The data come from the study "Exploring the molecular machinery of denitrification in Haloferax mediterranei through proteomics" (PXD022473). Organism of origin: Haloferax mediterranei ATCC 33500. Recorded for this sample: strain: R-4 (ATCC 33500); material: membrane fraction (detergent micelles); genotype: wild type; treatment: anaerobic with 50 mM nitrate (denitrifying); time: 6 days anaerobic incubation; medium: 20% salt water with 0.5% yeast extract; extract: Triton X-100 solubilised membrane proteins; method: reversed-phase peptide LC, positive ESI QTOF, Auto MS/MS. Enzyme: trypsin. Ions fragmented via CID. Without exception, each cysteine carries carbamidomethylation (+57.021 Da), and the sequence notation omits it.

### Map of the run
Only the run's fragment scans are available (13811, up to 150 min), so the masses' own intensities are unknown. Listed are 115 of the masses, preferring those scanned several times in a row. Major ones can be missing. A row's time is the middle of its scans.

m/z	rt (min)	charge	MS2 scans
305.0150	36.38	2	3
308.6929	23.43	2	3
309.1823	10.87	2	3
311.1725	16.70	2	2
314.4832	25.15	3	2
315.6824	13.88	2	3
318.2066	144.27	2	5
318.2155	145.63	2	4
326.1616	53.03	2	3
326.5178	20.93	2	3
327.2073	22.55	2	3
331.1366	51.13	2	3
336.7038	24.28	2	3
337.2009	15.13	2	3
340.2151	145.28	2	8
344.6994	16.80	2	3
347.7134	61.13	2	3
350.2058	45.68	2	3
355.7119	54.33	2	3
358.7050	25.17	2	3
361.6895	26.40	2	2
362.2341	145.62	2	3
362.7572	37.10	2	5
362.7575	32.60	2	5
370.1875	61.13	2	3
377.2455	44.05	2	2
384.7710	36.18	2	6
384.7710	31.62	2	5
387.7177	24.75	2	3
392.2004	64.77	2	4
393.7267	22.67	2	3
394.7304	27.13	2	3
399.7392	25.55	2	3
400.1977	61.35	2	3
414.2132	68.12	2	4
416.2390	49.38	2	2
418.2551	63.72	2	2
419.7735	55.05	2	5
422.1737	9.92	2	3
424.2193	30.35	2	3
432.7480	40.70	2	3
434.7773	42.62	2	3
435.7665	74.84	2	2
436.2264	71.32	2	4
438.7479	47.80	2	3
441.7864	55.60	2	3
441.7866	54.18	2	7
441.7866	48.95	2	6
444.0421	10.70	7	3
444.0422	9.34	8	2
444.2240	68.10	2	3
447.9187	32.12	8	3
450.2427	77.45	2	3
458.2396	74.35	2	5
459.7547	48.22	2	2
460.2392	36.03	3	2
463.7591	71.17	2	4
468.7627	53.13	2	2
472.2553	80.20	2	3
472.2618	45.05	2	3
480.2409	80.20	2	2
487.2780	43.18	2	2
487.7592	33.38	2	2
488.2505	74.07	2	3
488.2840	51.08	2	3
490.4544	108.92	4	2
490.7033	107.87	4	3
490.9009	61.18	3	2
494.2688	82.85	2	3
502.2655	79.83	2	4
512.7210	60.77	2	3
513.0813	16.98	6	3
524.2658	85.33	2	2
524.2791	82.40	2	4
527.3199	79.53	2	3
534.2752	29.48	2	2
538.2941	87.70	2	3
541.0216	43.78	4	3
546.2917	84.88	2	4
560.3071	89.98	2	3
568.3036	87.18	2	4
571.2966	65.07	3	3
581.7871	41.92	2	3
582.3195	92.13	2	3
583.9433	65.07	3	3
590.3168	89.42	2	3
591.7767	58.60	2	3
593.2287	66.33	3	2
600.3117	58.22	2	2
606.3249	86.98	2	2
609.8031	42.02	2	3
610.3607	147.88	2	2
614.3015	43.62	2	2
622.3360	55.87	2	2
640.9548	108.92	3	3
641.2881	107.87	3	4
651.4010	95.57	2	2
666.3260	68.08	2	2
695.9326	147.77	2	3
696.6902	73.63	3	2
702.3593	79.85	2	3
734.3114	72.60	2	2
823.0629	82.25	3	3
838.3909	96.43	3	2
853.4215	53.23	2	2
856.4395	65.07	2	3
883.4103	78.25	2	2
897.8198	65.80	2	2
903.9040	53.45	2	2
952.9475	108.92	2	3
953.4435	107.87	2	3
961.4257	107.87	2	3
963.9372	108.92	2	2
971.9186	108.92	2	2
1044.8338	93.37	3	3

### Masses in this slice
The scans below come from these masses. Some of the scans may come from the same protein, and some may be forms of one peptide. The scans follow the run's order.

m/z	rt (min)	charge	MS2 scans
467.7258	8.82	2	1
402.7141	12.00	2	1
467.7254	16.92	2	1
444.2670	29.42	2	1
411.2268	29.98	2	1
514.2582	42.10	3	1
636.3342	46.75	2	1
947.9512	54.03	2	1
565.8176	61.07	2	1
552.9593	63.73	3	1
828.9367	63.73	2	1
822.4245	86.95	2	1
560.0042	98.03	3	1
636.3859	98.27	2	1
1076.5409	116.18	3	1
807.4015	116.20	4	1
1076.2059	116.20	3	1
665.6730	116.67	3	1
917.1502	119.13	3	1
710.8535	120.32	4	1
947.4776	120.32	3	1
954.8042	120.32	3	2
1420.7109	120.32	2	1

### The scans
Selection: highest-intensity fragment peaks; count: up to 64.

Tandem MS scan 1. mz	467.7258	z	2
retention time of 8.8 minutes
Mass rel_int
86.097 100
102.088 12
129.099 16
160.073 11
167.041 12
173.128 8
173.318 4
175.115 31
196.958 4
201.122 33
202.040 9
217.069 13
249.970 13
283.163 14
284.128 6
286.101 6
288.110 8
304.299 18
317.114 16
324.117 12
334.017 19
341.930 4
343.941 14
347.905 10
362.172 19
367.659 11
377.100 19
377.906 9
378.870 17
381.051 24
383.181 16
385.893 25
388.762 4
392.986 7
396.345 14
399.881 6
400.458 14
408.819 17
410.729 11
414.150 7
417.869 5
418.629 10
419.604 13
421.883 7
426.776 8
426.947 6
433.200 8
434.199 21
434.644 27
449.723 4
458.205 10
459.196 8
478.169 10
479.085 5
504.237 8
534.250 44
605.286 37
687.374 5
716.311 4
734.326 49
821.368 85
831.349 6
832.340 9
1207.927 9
Hits:
  ISEATEER | 0.99
Protein: Uncharacterized protein (HFX_1021, I3R3C9)
Fragment matches: immonium L/I 86.097, a2 173.128, y1 175.115, b2 201.122, y3 433.200, y4 534.250, y5 605.286, y6-H2O 716.311, y6 734.326, y7 821.368

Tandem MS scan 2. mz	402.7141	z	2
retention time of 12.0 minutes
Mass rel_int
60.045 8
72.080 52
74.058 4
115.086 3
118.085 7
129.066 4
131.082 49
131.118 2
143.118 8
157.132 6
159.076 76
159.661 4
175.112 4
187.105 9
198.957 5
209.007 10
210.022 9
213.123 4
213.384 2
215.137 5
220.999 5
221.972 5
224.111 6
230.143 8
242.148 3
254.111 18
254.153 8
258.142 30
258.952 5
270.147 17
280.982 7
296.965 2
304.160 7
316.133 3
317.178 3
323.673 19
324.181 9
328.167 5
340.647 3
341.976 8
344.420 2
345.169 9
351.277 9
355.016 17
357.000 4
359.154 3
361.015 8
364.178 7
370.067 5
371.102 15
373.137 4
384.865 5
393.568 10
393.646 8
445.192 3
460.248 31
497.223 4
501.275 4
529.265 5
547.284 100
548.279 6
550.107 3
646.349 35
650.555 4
Hits:
  SAVSGVER | 0.95
Protein: Uncharacterized protein (HFX_1021, I3R3C9)
Fragment matches: a1 60.045, immonium V 72.080, a2 131.082, b2 159.076, b3 258.142, y2 304.160, y4 460.248, y5-H2O 529.265, y5 547.284, y6 646.349

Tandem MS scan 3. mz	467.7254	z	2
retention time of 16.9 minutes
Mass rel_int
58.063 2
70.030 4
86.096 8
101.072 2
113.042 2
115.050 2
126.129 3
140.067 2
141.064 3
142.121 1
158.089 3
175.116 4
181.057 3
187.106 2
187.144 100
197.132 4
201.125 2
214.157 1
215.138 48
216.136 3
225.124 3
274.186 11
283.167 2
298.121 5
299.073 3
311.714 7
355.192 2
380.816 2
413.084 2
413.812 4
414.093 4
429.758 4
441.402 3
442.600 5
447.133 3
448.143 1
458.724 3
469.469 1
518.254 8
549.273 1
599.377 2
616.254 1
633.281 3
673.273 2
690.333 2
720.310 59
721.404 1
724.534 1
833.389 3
Hits:
  TISDEDVR | 0.99
Protein: Enoyl-CoA hydratase (maoC, I3R9Z0)
Fragment matches: immonium L/I 86.096, y1-NH3 158.089, y1 175.116, a2 187.144, b2 215.138, y2 274.186, internal SDED 447.133, prec-H2O++ 458.724, y4 518.254, y5-NH3 616.254, y5 633.281, y6 720.310, y7 833.389

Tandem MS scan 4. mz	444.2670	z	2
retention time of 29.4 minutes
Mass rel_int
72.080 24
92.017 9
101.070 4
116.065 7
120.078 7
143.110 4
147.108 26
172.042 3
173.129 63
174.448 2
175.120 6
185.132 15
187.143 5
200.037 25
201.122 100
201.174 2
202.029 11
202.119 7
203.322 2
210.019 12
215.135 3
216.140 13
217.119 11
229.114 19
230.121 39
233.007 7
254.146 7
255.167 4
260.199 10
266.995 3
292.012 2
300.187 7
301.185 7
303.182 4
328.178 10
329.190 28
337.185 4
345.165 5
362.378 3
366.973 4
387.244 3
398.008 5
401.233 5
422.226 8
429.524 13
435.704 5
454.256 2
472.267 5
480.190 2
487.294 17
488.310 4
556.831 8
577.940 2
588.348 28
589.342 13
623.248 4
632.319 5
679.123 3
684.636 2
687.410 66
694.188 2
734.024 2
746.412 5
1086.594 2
Hits:
  TVVTAIQR | 0.98
Protein: Ribonuclease BN-like protein (rbnBN1, I3R7R4)
Fragment matches: immonium V 72.080, immonium Q 101.070, a2 173.129, y1 175.120, b2 201.122, b3 300.187, y2 303.182, b4 401.233, b5-H2O 454.256, b5 472.267, y4 487.294, y5 588.348, y6 687.410

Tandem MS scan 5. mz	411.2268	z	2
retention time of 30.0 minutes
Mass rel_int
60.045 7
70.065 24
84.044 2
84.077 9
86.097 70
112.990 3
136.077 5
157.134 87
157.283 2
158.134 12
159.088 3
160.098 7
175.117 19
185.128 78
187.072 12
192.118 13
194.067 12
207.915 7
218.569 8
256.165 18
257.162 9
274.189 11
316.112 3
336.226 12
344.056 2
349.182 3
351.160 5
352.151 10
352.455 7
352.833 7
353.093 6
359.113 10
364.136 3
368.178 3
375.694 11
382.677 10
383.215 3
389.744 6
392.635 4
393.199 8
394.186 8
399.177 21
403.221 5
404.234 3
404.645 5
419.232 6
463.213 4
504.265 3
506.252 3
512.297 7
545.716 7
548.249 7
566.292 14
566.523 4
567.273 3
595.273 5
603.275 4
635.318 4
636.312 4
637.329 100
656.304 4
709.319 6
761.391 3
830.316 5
Hits:
  AIAYEVR | 0.95
Protein: Ribonuclease BN-like protein (rbnBN1, I3R7R4)
Fragment matches: immonium E-H2O 84.044, immonium L/I 86.097, immonium Y 136.077, a2 157.134, y1 175.117, b2 185.128, b3 256.165, y2-NH3 257.162, y2 274.189, b4 419.232, y4 566.292, y5 637.329

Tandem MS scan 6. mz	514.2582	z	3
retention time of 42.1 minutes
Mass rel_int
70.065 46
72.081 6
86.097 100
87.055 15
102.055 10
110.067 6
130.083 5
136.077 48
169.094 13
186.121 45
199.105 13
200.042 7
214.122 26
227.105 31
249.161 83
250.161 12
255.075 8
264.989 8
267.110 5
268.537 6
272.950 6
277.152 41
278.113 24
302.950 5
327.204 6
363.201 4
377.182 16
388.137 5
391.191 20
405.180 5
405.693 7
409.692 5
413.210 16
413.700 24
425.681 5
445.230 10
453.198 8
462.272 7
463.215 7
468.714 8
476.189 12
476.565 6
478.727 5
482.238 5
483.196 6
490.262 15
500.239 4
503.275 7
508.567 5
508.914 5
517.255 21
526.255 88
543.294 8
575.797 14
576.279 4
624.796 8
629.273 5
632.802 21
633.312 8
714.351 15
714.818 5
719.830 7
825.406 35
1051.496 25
Hits:
  LYNVPEPVEHTDK | 0.99
Protein: NADH dehydrogenase, subunit L (Ubiquinone) (nuoL, I3R392)
Fragment matches: immonium P 70.065, immonium V 72.081, immonium L/I 86.097, immonium N 87.055, immonium E 102.055, y1-NH3 130.083, immonium Y 136.077, a2 249.161, b2 277.152, internal YN 278.113, a3 363.201, internal YNV 377.182, b3 391.191, y7++ 413.210, y8-H2O++ 468.714, y4-H2O 482.238, b4 490.262, y4 500.239, y9-H2O++ 517.255, y9++ 526.255, y10++ 575.797, y5 629.273, y11++ 632.802, y12++ 714.351, y7 825.406, y9 1051.496

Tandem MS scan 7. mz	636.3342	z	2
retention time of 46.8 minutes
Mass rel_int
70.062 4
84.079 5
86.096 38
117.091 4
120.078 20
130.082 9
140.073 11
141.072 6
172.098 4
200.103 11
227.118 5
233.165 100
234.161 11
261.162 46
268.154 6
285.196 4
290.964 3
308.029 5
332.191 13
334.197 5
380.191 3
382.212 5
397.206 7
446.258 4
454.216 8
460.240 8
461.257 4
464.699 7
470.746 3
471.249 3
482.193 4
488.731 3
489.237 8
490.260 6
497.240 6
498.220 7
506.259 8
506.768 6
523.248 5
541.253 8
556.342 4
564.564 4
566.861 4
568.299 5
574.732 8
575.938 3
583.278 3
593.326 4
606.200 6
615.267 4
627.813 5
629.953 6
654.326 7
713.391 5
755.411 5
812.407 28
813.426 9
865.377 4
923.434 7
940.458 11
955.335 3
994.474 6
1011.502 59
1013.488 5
Hits:
  FIAQGTLSGSYK | 0.90
Protein: Small ribosomal subunit protein uS7 (rps7, I3R1G8)
Fragment matches: immonium K-NH3 84.079, immonium L/I 86.096, immonium F 120.078, internal AQ 200.103, a2 233.165, b2 261.162, b3 332.191, y3 397.206, y9++ 470.746, y9++ isotope 471.249, y10-H2O++ 497.240, y10++ 506.259, y5-H2O 523.248, y5 541.253, prec-NH3++ 627.813, b7-H2O 713.391, y8 812.407, y9-NH3 923.434, y9 940.458, y10-NH3 994.474, y10 1011.502

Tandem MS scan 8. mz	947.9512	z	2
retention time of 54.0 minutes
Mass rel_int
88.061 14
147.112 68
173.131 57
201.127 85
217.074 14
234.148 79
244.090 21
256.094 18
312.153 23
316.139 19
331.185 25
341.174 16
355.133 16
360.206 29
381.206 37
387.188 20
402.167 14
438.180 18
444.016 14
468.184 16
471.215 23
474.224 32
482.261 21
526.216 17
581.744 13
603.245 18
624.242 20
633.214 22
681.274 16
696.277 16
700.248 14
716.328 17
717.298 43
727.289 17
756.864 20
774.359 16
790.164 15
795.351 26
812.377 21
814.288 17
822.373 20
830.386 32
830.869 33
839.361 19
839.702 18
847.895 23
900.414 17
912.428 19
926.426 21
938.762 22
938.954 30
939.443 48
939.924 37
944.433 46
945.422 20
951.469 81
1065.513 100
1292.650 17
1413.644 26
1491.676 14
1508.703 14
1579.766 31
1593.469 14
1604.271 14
Hits:
  TVDASENINPGDTVTFSK | 0.99
Protein: Enoyl-CoA hydratase (maoC, I3R9Z0)
Fragment matches: y1 147.112, a2 173.131, b2 201.127, y2 234.148, y3 381.206, b4 387.188, b5 474.224, y4 482.261, b7 717.298, b8-H2O 812.377, b8 830.386, y16++ 847.895, b9-H2O 926.426, prec-H2O++ 938.954, prec-NH3++ 939.443, b9 944.433, y9 951.469, y10 1065.513, y12 1292.650, b14 1413.644, y14-NH3 1491.676, y14 1508.703, y15 1579.766

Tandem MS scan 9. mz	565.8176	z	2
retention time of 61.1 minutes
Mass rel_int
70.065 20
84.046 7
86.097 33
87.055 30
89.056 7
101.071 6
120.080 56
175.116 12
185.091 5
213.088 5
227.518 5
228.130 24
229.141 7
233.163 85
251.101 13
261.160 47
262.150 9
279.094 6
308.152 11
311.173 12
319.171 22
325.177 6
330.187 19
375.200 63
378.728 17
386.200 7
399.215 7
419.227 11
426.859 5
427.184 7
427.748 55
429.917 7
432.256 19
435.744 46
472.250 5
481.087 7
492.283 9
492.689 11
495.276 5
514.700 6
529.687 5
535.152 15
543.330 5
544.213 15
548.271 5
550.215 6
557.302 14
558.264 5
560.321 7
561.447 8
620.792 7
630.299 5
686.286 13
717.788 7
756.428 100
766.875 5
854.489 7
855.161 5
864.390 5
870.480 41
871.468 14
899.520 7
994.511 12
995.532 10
Hits:
  FLNPVQIGSR | 0.99
Protein: Enoyl-CoA hydratase (maoC, I3R9Z0)
Fragment matches: immonium P 70.065, immonium L/I 86.097, immonium N 87.055, immonium Q 101.071, immonium F 120.080, y1 175.116, a2 233.163, b2 261.160, y2 262.150, y3 319.171, b3 375.200, y7++ 378.728, internal QIGS 386.200, y4 432.256, y8++ 435.744, b4 472.250, y9++ 492.283, prec-NH3++ 557.302, y5 560.321, y7 756.428, y8 870.480

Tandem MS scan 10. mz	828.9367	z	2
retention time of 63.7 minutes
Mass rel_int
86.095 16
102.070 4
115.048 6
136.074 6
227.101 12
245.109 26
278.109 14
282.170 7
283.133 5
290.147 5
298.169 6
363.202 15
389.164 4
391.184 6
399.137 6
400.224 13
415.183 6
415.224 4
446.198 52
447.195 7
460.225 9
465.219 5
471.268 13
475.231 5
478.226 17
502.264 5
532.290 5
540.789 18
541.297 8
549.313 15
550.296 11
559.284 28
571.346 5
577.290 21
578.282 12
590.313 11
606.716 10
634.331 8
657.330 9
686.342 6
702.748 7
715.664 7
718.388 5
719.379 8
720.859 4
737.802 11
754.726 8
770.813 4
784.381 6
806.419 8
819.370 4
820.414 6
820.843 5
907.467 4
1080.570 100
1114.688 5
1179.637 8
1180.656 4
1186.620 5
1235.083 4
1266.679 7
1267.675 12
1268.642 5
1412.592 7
Hits:
  YGGISVPQAVDVAPQR | 0.90
Protein: Small ribosomal subunit protein uS7 (rps7, I3R1G8)
Fragment matches: immonium L/I 86.095, internal GG 115.048, immonium Y 136.074, b3 278.109, y3 400.224, b5-H2O 460.225, y4 471.268, b5 478.226, y10-NH3++ 532.290, y10++ 540.789, b6-H2O 559.284, b6 577.290, y11++ 590.313, b8-H2O 784.381, prec-NH3++ 820.414, y10 1080.570, y11 1179.637, b12 1186.620, y12 1266.679

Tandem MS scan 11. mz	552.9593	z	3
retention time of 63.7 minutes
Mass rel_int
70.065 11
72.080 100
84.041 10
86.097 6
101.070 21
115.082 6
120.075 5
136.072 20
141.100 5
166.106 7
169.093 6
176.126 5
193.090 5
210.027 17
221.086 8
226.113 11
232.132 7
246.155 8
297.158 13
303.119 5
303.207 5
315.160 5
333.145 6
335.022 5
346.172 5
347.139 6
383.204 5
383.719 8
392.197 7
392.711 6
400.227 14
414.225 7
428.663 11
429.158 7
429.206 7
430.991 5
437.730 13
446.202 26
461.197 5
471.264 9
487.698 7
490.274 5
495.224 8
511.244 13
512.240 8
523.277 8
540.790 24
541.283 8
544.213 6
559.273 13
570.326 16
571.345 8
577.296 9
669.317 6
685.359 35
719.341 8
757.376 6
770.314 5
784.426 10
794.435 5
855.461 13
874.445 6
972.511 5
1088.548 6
The same neutral mass as scan 10, at another charge and at about the same time. Shared peaks include that scan's b6, y3, y4 and y10++.
Hits:
  YGGISVPQAVDVAPQR | 0.90
Protein: Small ribosomal subunit protein uS7 (rps7, I3R1G8)
Fragment matches: immonium P 70.065, immonium V 72.080, immonium L/I 86.097, immonium Q 101.070, y3-NH3 383.204, y3 400.227, y4 471.264, internal PQAVD 511.244, y10++ 540.790, y5 570.326, b6 577.296, y6 685.359, y7 784.426, y8 855.461, b10 972.511

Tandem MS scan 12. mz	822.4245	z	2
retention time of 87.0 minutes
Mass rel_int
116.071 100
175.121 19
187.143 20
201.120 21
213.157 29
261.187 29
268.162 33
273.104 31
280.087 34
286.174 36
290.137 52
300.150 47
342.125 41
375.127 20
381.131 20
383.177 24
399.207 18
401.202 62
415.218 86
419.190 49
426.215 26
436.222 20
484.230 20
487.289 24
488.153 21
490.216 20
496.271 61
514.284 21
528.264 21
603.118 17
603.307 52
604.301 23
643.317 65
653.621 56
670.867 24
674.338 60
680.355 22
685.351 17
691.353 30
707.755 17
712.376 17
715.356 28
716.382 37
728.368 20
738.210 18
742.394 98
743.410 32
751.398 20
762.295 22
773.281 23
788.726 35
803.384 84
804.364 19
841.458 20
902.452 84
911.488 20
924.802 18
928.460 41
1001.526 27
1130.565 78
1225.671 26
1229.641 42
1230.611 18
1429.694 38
Hits:
  LTAEVEVVEALAEDR | 0.99
Protein: Enoyl-CoA hydratase (maoC, I3R9Z0)
Fragment matches: y1 175.121, a2 187.143, b3-H2O 268.162, b3 286.174, internal TAEV 401.202, b4 415.218, y3 419.190, y4 490.216, b5-H2O 496.271, b5 514.284, y5 603.307, b6 643.317, y6 674.338, y13++ 715.356, b7 742.394, y7 803.384, b8 841.458, y8 902.452, y9 1001.526, y10 1130.565, b12 1225.671, y11 1229.641, y13 1429.694

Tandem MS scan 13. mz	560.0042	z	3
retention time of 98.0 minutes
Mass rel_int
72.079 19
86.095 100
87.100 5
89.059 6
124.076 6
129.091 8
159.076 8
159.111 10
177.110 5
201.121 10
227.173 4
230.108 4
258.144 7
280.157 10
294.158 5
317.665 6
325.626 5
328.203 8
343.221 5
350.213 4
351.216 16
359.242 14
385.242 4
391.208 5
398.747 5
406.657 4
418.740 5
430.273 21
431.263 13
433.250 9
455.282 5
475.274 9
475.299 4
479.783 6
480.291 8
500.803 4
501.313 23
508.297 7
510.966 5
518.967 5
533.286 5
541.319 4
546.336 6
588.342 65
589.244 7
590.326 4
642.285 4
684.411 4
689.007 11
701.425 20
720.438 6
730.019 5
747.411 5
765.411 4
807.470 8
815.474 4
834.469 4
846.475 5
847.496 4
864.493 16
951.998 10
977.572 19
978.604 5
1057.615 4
Hits:
  IVHGTLVSGLISAALAR | 0.99
Protein: Enoyl-CoA hydratase (maoC, I3R9Z0)
Fragment matches: immonium V 72.079, immonium L/I 86.095, immonium L/I isotope 87.100, internal GT 159.076, internal IS 201.121, internal LI 227.173, internal SGL 258.144, b3 350.213, y7++ 351.216, y3 359.242, internal LISA 385.242, y8-H2O++ 398.747, y4 430.273, y10++ 479.783, b10-H2O++ 480.291, y5 501.313, y6 588.342, y7-NH3 684.411, y7 701.425, b7 720.438, b8 807.470, b9-H2O 846.475, b9 864.493, b10 977.572, y11 1057.615

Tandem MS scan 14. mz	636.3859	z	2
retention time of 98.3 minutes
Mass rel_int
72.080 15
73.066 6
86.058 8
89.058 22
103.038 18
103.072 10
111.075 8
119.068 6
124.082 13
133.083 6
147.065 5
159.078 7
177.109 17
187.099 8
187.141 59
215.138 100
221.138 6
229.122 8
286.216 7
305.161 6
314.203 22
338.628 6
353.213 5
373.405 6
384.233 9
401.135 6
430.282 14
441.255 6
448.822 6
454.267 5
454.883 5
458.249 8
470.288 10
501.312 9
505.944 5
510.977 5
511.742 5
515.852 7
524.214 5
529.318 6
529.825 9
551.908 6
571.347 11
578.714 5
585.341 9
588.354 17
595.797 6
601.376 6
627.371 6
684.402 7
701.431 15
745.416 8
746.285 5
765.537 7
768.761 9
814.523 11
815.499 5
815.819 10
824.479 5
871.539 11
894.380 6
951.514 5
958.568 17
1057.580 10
Relative to scan 13, the neutral mass is about 406.23 Da lighter. Shared peaks include that scan's y4, y5, y6 and y7. Shifted by that mass: that scan's b7 to 314.203 (b3 here), b10 to 571.347 (b6 here).
Hits:
  TLVSGLISAALAR | 0.99
Protein: Enoyl-CoA hydratase (maoC, I3R9Z0)
Fragment matches: immonium V 72.080, internal SA 159.078, a2 187.141, b2 215.138, a3 286.216, b3 314.203, y4 430.282, y5 501.312, y11++ 529.318, b6 571.347, y6 588.354, prec-H2O++ 627.371, y7-NH3 684.402, y7 701.431, y8 814.523, b9-H2O 824.479, y9 871.539, y10 958.568

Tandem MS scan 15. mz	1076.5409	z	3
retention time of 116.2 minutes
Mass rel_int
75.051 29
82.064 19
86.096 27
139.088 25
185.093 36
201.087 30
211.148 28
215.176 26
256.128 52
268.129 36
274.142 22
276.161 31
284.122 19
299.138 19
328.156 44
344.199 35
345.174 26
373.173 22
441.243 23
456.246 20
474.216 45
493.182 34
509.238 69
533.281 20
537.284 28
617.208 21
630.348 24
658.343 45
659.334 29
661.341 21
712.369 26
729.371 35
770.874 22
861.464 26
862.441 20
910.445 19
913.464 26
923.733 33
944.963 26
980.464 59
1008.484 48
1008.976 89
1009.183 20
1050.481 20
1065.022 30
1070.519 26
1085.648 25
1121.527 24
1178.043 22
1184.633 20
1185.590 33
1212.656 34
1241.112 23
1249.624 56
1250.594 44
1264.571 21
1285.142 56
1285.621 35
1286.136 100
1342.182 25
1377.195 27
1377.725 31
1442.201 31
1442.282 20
Hits:
  TTAAEALAQQLIGAADYDVQTYAISQKEEK picked at isotope +1 | 0.90
Protein: Small ribosomal subunit protein uS7 (rps7, I3R1G8)
Fragment matches: immonium L/I 86.096, b2-H2O 185.093, b3-H2O 256.128, b3 274.142, y2 276.161, b4 345.174, internal TAAE 373.173, internal LAQQ 441.243, b5 474.216, a7 630.348, b7 658.343, y5 661.341, y12++ 712.369, b8 729.371, y7 861.464, y18++ 1008.484, y19++ 1065.022, prec-NH3+++ 1070.519, y21++ 1185.590, y22-NH3++ 1241.112, y22++ 1249.624, y23++ 1285.142, y25++ 1377.195

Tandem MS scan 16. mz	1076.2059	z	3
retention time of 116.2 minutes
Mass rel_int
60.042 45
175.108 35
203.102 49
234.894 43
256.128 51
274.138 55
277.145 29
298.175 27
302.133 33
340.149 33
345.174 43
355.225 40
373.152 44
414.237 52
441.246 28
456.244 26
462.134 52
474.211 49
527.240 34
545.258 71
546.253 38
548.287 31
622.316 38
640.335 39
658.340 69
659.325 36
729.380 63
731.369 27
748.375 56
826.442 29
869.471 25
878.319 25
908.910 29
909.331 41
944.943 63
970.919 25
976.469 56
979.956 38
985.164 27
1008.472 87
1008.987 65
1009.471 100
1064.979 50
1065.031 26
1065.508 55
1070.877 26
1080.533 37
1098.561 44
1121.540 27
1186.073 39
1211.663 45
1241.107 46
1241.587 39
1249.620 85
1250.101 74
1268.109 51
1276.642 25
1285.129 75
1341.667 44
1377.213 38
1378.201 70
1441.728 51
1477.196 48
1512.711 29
Hits:
  TTAAEALAQQLIGAADYDVQTYAISQKEEK | 0.90
Protein: Small ribosomal subunit protein uS7 (rps7, I3R1G8)
Fragment matches: a2 175.108, b2 203.102, b3-H2O 256.128, b3 274.138, b4 345.174, internal LAQQ 441.246, b5 474.211, b6-H2O 527.240, b6 545.258, y9++ 548.287, b7-H2O 640.335, b7 658.340, b8 729.380, y6-NH3 731.369, y6 748.375, y17++ 979.956, y27+++ 985.164, y18++ 1008.472, y19++ 1065.031, b11 1098.561, b12 1211.663, y22-NH3++ 1241.107, y22++ 1249.620, y23-NH3++ 1276.642, y23++ 1285.129, y24++ 1341.667, y25++ 1377.213, y26++ 1441.728

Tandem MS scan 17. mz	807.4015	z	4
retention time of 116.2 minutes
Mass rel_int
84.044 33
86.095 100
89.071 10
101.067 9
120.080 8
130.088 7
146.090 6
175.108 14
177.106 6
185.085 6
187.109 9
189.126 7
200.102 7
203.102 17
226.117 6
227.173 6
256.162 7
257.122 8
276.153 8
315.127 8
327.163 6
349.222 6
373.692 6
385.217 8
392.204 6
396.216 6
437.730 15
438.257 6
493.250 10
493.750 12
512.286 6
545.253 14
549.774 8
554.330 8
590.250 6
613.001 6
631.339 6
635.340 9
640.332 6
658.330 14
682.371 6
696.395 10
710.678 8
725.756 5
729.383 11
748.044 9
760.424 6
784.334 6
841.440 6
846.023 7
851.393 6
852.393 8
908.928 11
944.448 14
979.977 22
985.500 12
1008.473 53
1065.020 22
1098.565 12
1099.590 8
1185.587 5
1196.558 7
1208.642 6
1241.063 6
Same neutral mass as scan 16, in a different charge state and at about the same time. Shared peaks include that scan's b2, b6, b7, b8, b11, y17++, y18++ and y19++.
Hits:
  TTAAEALAQQLIGAADYDVQTYAISQKEEK | 0.90
Protein: Small ribosomal subunit protein uS7 (rps7, I3R1G8)
Fragment matches: immonium E-H2O 84.044, immonium L/I 86.095, y1-NH3 130.088, a2 175.108, internal AQ 200.102, b2 203.102, internal LI 227.173, internal QQ 257.122, y2 276.153, internal GAAD 315.127, b4-H2O 327.163, b6 545.253, b7-H2O 640.332, b7 658.330, b8 729.383, y20+++ 748.044, y15++ 908.928, y16++ 944.448, y17++ 979.977, b10 985.500, y18++ 1008.473, y19++ 1065.020, b11 1098.565, y21++ 1185.587

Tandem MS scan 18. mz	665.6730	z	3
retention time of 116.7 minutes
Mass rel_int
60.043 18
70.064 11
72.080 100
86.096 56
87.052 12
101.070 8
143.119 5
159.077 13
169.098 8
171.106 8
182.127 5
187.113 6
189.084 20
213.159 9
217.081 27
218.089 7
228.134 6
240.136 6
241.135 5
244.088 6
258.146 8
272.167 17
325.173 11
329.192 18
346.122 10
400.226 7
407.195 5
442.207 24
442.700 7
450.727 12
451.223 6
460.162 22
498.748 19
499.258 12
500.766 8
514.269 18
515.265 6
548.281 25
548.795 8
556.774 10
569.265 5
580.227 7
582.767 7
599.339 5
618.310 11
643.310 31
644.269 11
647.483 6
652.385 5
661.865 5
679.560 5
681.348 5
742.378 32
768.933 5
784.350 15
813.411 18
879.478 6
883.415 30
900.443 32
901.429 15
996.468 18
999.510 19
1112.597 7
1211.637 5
Hits:
  SEENPVQVLVSAVENAGPR | 0.99
Protein: Small ribosomal subunit protein uS7 (rps7, I3R1G8)
Fragment matches: a1 60.043, immonium P 70.064, immonium V 72.080, immonium L/I 86.096, immonium Q 101.070, a2 189.084, internal VL 213.159, b2 217.081, internal VQ 228.134, y2 272.167, y3 329.192, b3 346.122, y4 400.226, y9-NH3++ 442.207, y9++ 450.727, b4 460.162, y5 514.269, y11-NH3++ 548.281, y6 643.310, y13-NH3++ 661.865, y7 742.378, b7 784.350, y8 813.411, b8 883.415, y9 900.443, y10 999.510, y11 1112.597

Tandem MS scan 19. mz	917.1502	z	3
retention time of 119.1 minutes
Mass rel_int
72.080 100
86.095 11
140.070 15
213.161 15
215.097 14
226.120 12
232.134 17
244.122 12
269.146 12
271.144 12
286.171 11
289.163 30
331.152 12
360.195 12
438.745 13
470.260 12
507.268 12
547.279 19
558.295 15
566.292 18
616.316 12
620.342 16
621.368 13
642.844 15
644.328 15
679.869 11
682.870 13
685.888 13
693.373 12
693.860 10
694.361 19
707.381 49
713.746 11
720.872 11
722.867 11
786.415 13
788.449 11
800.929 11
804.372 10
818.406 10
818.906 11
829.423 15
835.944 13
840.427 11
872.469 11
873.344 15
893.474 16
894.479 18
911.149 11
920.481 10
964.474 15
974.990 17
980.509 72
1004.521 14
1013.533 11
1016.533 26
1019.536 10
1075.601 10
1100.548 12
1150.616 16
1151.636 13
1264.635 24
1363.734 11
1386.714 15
Hits:
  VLDKFDQGIVDGVVNGISSVSLFAGGR | 0.90
Protein: NADH dehydrogenase, subunit L (Ubiquinone) (nuoL, I3R392)
Fragment matches: immonium V 72.080, immonium L/I 86.095, b2 213.161, y3 289.163, y4 360.195, y5 507.268, b10++ 558.295, y6 620.342, b12++ 644.328, b13++ 693.860, y7 707.381, y8-H2O 788.449, y9 893.474, y9 isotope 894.479, prec-H2O+++ 911.149, b18-NH3++ 920.481, y10 980.509, b20-NH3++ 1013.533, b9 1016.533, y11-H2O 1075.601, y12 1150.616, y13 1264.635, y14 1363.734, b13 1386.714

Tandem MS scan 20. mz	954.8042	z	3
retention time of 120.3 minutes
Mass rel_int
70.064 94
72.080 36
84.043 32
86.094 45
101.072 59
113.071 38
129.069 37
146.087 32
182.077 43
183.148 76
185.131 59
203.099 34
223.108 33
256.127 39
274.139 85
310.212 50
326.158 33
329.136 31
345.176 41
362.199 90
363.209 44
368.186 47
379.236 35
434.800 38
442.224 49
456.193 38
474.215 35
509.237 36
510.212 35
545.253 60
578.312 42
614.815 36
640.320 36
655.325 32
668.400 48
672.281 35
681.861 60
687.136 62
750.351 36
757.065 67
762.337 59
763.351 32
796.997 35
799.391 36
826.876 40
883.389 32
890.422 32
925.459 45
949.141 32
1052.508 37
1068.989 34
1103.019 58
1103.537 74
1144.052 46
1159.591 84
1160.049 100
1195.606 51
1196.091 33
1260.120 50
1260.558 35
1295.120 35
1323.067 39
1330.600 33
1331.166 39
Hits:
  TTAAEALAQQLIGAADYDVQTYAISQK and a sodium ion in place of a proton (+21.982 Da), position not fixed by the fragments | 0.25
Protein: Small ribosomal subunit protein uS7 (rps7, I3R1G8), if the peptide is right
Fragment matches: immonium V 72.080, immonium E-H2O 84.043, immonium L/I 86.094, b2 203.099, b3-H2O 256.127, b3 274.139, b4 345.176, y3 362.199, b5 474.215, b6 545.253, b7-H2O 640.320, y13++ 762.337, prec-NH3+++ 949.141, y20++ 1103.019, y21++ 1159.591, y24++ 1295.120

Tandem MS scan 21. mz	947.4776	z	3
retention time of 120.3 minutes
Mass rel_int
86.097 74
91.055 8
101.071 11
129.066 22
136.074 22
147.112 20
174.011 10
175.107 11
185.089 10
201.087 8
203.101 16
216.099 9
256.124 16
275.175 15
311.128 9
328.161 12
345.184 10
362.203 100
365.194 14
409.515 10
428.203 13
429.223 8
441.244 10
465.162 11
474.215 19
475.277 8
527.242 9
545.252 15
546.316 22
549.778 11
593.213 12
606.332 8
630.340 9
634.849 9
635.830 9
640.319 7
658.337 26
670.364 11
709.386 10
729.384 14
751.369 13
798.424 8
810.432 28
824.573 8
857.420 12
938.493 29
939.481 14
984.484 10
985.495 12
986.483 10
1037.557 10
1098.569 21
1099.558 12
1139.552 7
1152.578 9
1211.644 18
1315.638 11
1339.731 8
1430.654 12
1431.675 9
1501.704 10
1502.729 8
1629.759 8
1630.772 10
Against scan 17, the neutral mass is about 386.17 Da lighter. The peaks in common include that scan's b2, b6, b7, b8, b10 and b11. Moved by the same mass, divided by the ion's charge: that scan's y16++ to 751.369 (y13++ here).
Hits:
  TTAAEALAQQLIGAADYDVQTYAISQK | 0.99
Protein: Small ribosomal subunit protein uS7 (rps7, I3R1G8)
Fragment matches: immonium L/I 86.097, immonium Q 101.071, internal GA 129.066, immonium Y 136.074, y1 147.112, a2 175.107, b2-H2O 185.089, internal AE 201.087, b2 203.101, b3-H2O 256.124, y2 275.175, internal AQQ 328.161, y3 362.203, internal LAQQ 441.244, internal ADYD 465.162, b5 474.215, y4 475.277, b6-H2O 527.242, b6 545.252, y5 546.316, a7 630.340, b7-H2O 640.319, b7 658.337, y6 709.386, b8 729.384, y13++ 751.369, y7 810.432, b9 857.420, y8 938.493, b10 985.495, y9 1037.557, b11 1098.569, y10 1152.578, b12 1211.644, y11 1315.638, b14 1339.731, y12 1430.654, y13 1501.704, y15 1629.759, y15 isotope 1630.772

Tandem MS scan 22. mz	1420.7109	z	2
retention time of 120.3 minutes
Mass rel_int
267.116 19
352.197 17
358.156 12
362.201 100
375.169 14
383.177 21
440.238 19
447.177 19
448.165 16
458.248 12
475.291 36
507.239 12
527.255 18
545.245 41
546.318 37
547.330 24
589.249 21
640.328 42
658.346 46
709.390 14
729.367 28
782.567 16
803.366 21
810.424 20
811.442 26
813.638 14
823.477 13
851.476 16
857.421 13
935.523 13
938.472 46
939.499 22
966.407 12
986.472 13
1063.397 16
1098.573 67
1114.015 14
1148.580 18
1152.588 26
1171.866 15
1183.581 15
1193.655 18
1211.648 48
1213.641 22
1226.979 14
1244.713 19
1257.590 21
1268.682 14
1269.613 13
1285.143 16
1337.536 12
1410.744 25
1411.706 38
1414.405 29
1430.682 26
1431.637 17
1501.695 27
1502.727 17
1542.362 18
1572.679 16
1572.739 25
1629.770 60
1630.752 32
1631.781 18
Same neutral mass as scan 21, in a different charge state and at about the same time. The peaks in common include scan 21's y5, y6, y7, y8, y10, y12, y13 and y15.
Hits:
  TTAAEALAQQLIGAADYDVQTYAISQK | 0.99
Protein: Small ribosomal subunit protein uS7 (rps7, I3R1G8)
Fragment matches: y3 362.201, y4-NH3 458.248, y4 475.291, b6-H2O 527.255, b6 545.245, y5 546.318, b7-H2O 640.328, b7 658.346, y6 709.390, b8 729.367, y7 810.424, b9 857.421, y8 938.472, b11 1098.573, y21++ 1148.580, y10 1152.588, b12-H2O 1193.655, b12 1211.648, b13 1268.682, b15 1410.744, prec-H2O++ 1411.706, y12 1430.682, y13 1501.695, y14 1572.739, y15 1629.770

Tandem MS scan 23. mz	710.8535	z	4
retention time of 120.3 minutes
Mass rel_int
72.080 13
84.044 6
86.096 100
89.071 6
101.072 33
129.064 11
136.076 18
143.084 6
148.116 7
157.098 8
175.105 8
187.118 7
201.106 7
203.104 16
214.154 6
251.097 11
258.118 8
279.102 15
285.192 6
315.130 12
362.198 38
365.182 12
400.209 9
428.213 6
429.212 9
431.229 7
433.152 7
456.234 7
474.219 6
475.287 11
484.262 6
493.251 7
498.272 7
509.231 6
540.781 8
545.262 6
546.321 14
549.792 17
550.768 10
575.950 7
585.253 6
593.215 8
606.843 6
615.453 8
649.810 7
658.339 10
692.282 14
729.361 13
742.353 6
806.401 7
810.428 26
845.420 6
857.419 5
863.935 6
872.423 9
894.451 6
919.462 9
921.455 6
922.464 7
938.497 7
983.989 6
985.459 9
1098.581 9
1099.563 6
Same neutral mass as scan 22, at another charge and at about the same time. The peaks in common include that scan's b7, b11, y3, y4, y5 and y7.
Hits:
  TTAAEALAQQLIGAADYDVQTYAISQK | 0.90
Protein: Small ribosomal subunit protein uS7 (rps7, I3R1G8)
Fragment matches: immonium V 72.080, immonium E-H2O 84.044, immonium L/I 86.096, immonium Q 101.072, internal GA 129.064, immonium Y 136.076, a2 175.105, b2 203.104, internal GAAD 315.130, y3 362.198, b5 474.219, y4 475.287, b6 545.262, y5 546.321, y11-NH3++ 649.810, b7 658.339, y13-H2O++ 742.353, y15-H2O++ 806.401, y7 810.428, y17-H2O++ 919.462, y8-NH3 921.455, y8 938.497, y18-NH3++ 983.989, b11 1098.581

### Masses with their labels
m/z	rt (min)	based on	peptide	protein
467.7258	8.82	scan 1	ISEATEER	Uncharacterized protein (I3R3C9)
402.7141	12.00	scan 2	SAVSGVER	Uncharacterized protein (I3R3C9)
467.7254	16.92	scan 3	TISDEDVR	maoC
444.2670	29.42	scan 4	TVVTAIQR	rbnBN1
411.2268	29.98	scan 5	AIAYEVR	rbnBN1
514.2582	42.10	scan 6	LYNVPEPVEHTDK	nuoL
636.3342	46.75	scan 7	FIAQGTLSGSYK	rps7
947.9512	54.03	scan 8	TVDASENINPGDTVTFSK	maoC
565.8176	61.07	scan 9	FLNPVQIGSR	maoC
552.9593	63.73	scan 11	YGGISVPQAVDVAPQR	rps7
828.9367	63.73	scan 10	YGGISVPQAVDVAPQR	rps7
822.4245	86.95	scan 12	LTAEVEVVEALAEDR	maoC
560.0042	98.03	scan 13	IVHGTLVSGLISAALAR	maoC
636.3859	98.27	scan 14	TLVSGLISAALAR	maoC
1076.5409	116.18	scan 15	TTAAEALAQQLIGAADYDVQTYAISQKEEK picked at isotope +1	rps7
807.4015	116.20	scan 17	TTAAEALAQQLIGAADYDVQTYAISQKEEK	rps7
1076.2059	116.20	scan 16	TTAAEALAQQLIGAADYDVQTYAISQKEEK	rps7
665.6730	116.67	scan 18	SEENPVQVLVSAVENAGPR	rps7
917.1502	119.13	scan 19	VLDKFDQGIVDGVVNGISSVSLFAGGR	nuoL
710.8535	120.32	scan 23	TTAAEALAQQLIGAADYDVQTYAISQK	rps7
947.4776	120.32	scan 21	TTAAEALAQQLIGAADYDVQTYAISQK	rps7
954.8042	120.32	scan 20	TTAAEALAQQLIGAADYDVQTYAISQK with a sodium ion in place of a proton (+21.982 Da); the site is not settled (only a guess)	rps7, if the peptide is right
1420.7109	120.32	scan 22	TTAAEALAQQLIGAADYDVQTYAISQK	rps7

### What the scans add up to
- Scans 1 and 2: 2 peptides of Uncharacterized protein (HFX_1021, I3R3C9). These scans cover residues 114-121 and 159-166 of its 269 residues.
- Scans 3, 8, 9, 12, 13 and 14: 6 peptides of Enoyl-CoA hydratase (maoC, I3R9Z0). These scans cover residues 80-105, 133-149 and 163-187 of its 219 residues.
- Scans 4 and 5: 2 peptides of Ribonuclease BN-like protein (rbnBN1, I3R7R4). These scans cover residues 14-20 and 285-292 of its 352 residues.
- Scans 6 and 19: 2 peptides of NADH dehydrogenase, subunit L (Ubiquinone) (nuoL, I3R392). These scans cover residues 573-585 and 617-643 of its 678 residues.
- Scans 7, 10, 11, 15, 16, 17, 18, 21, 22 and 23: 5 peptides of Small ribosomal subunit protein uS7 (rps7, I3R1G8). These scans cover residues 104-122, 130-145, 153-164 and 167-196 of its 204 residues. Scan 20 may belong here too.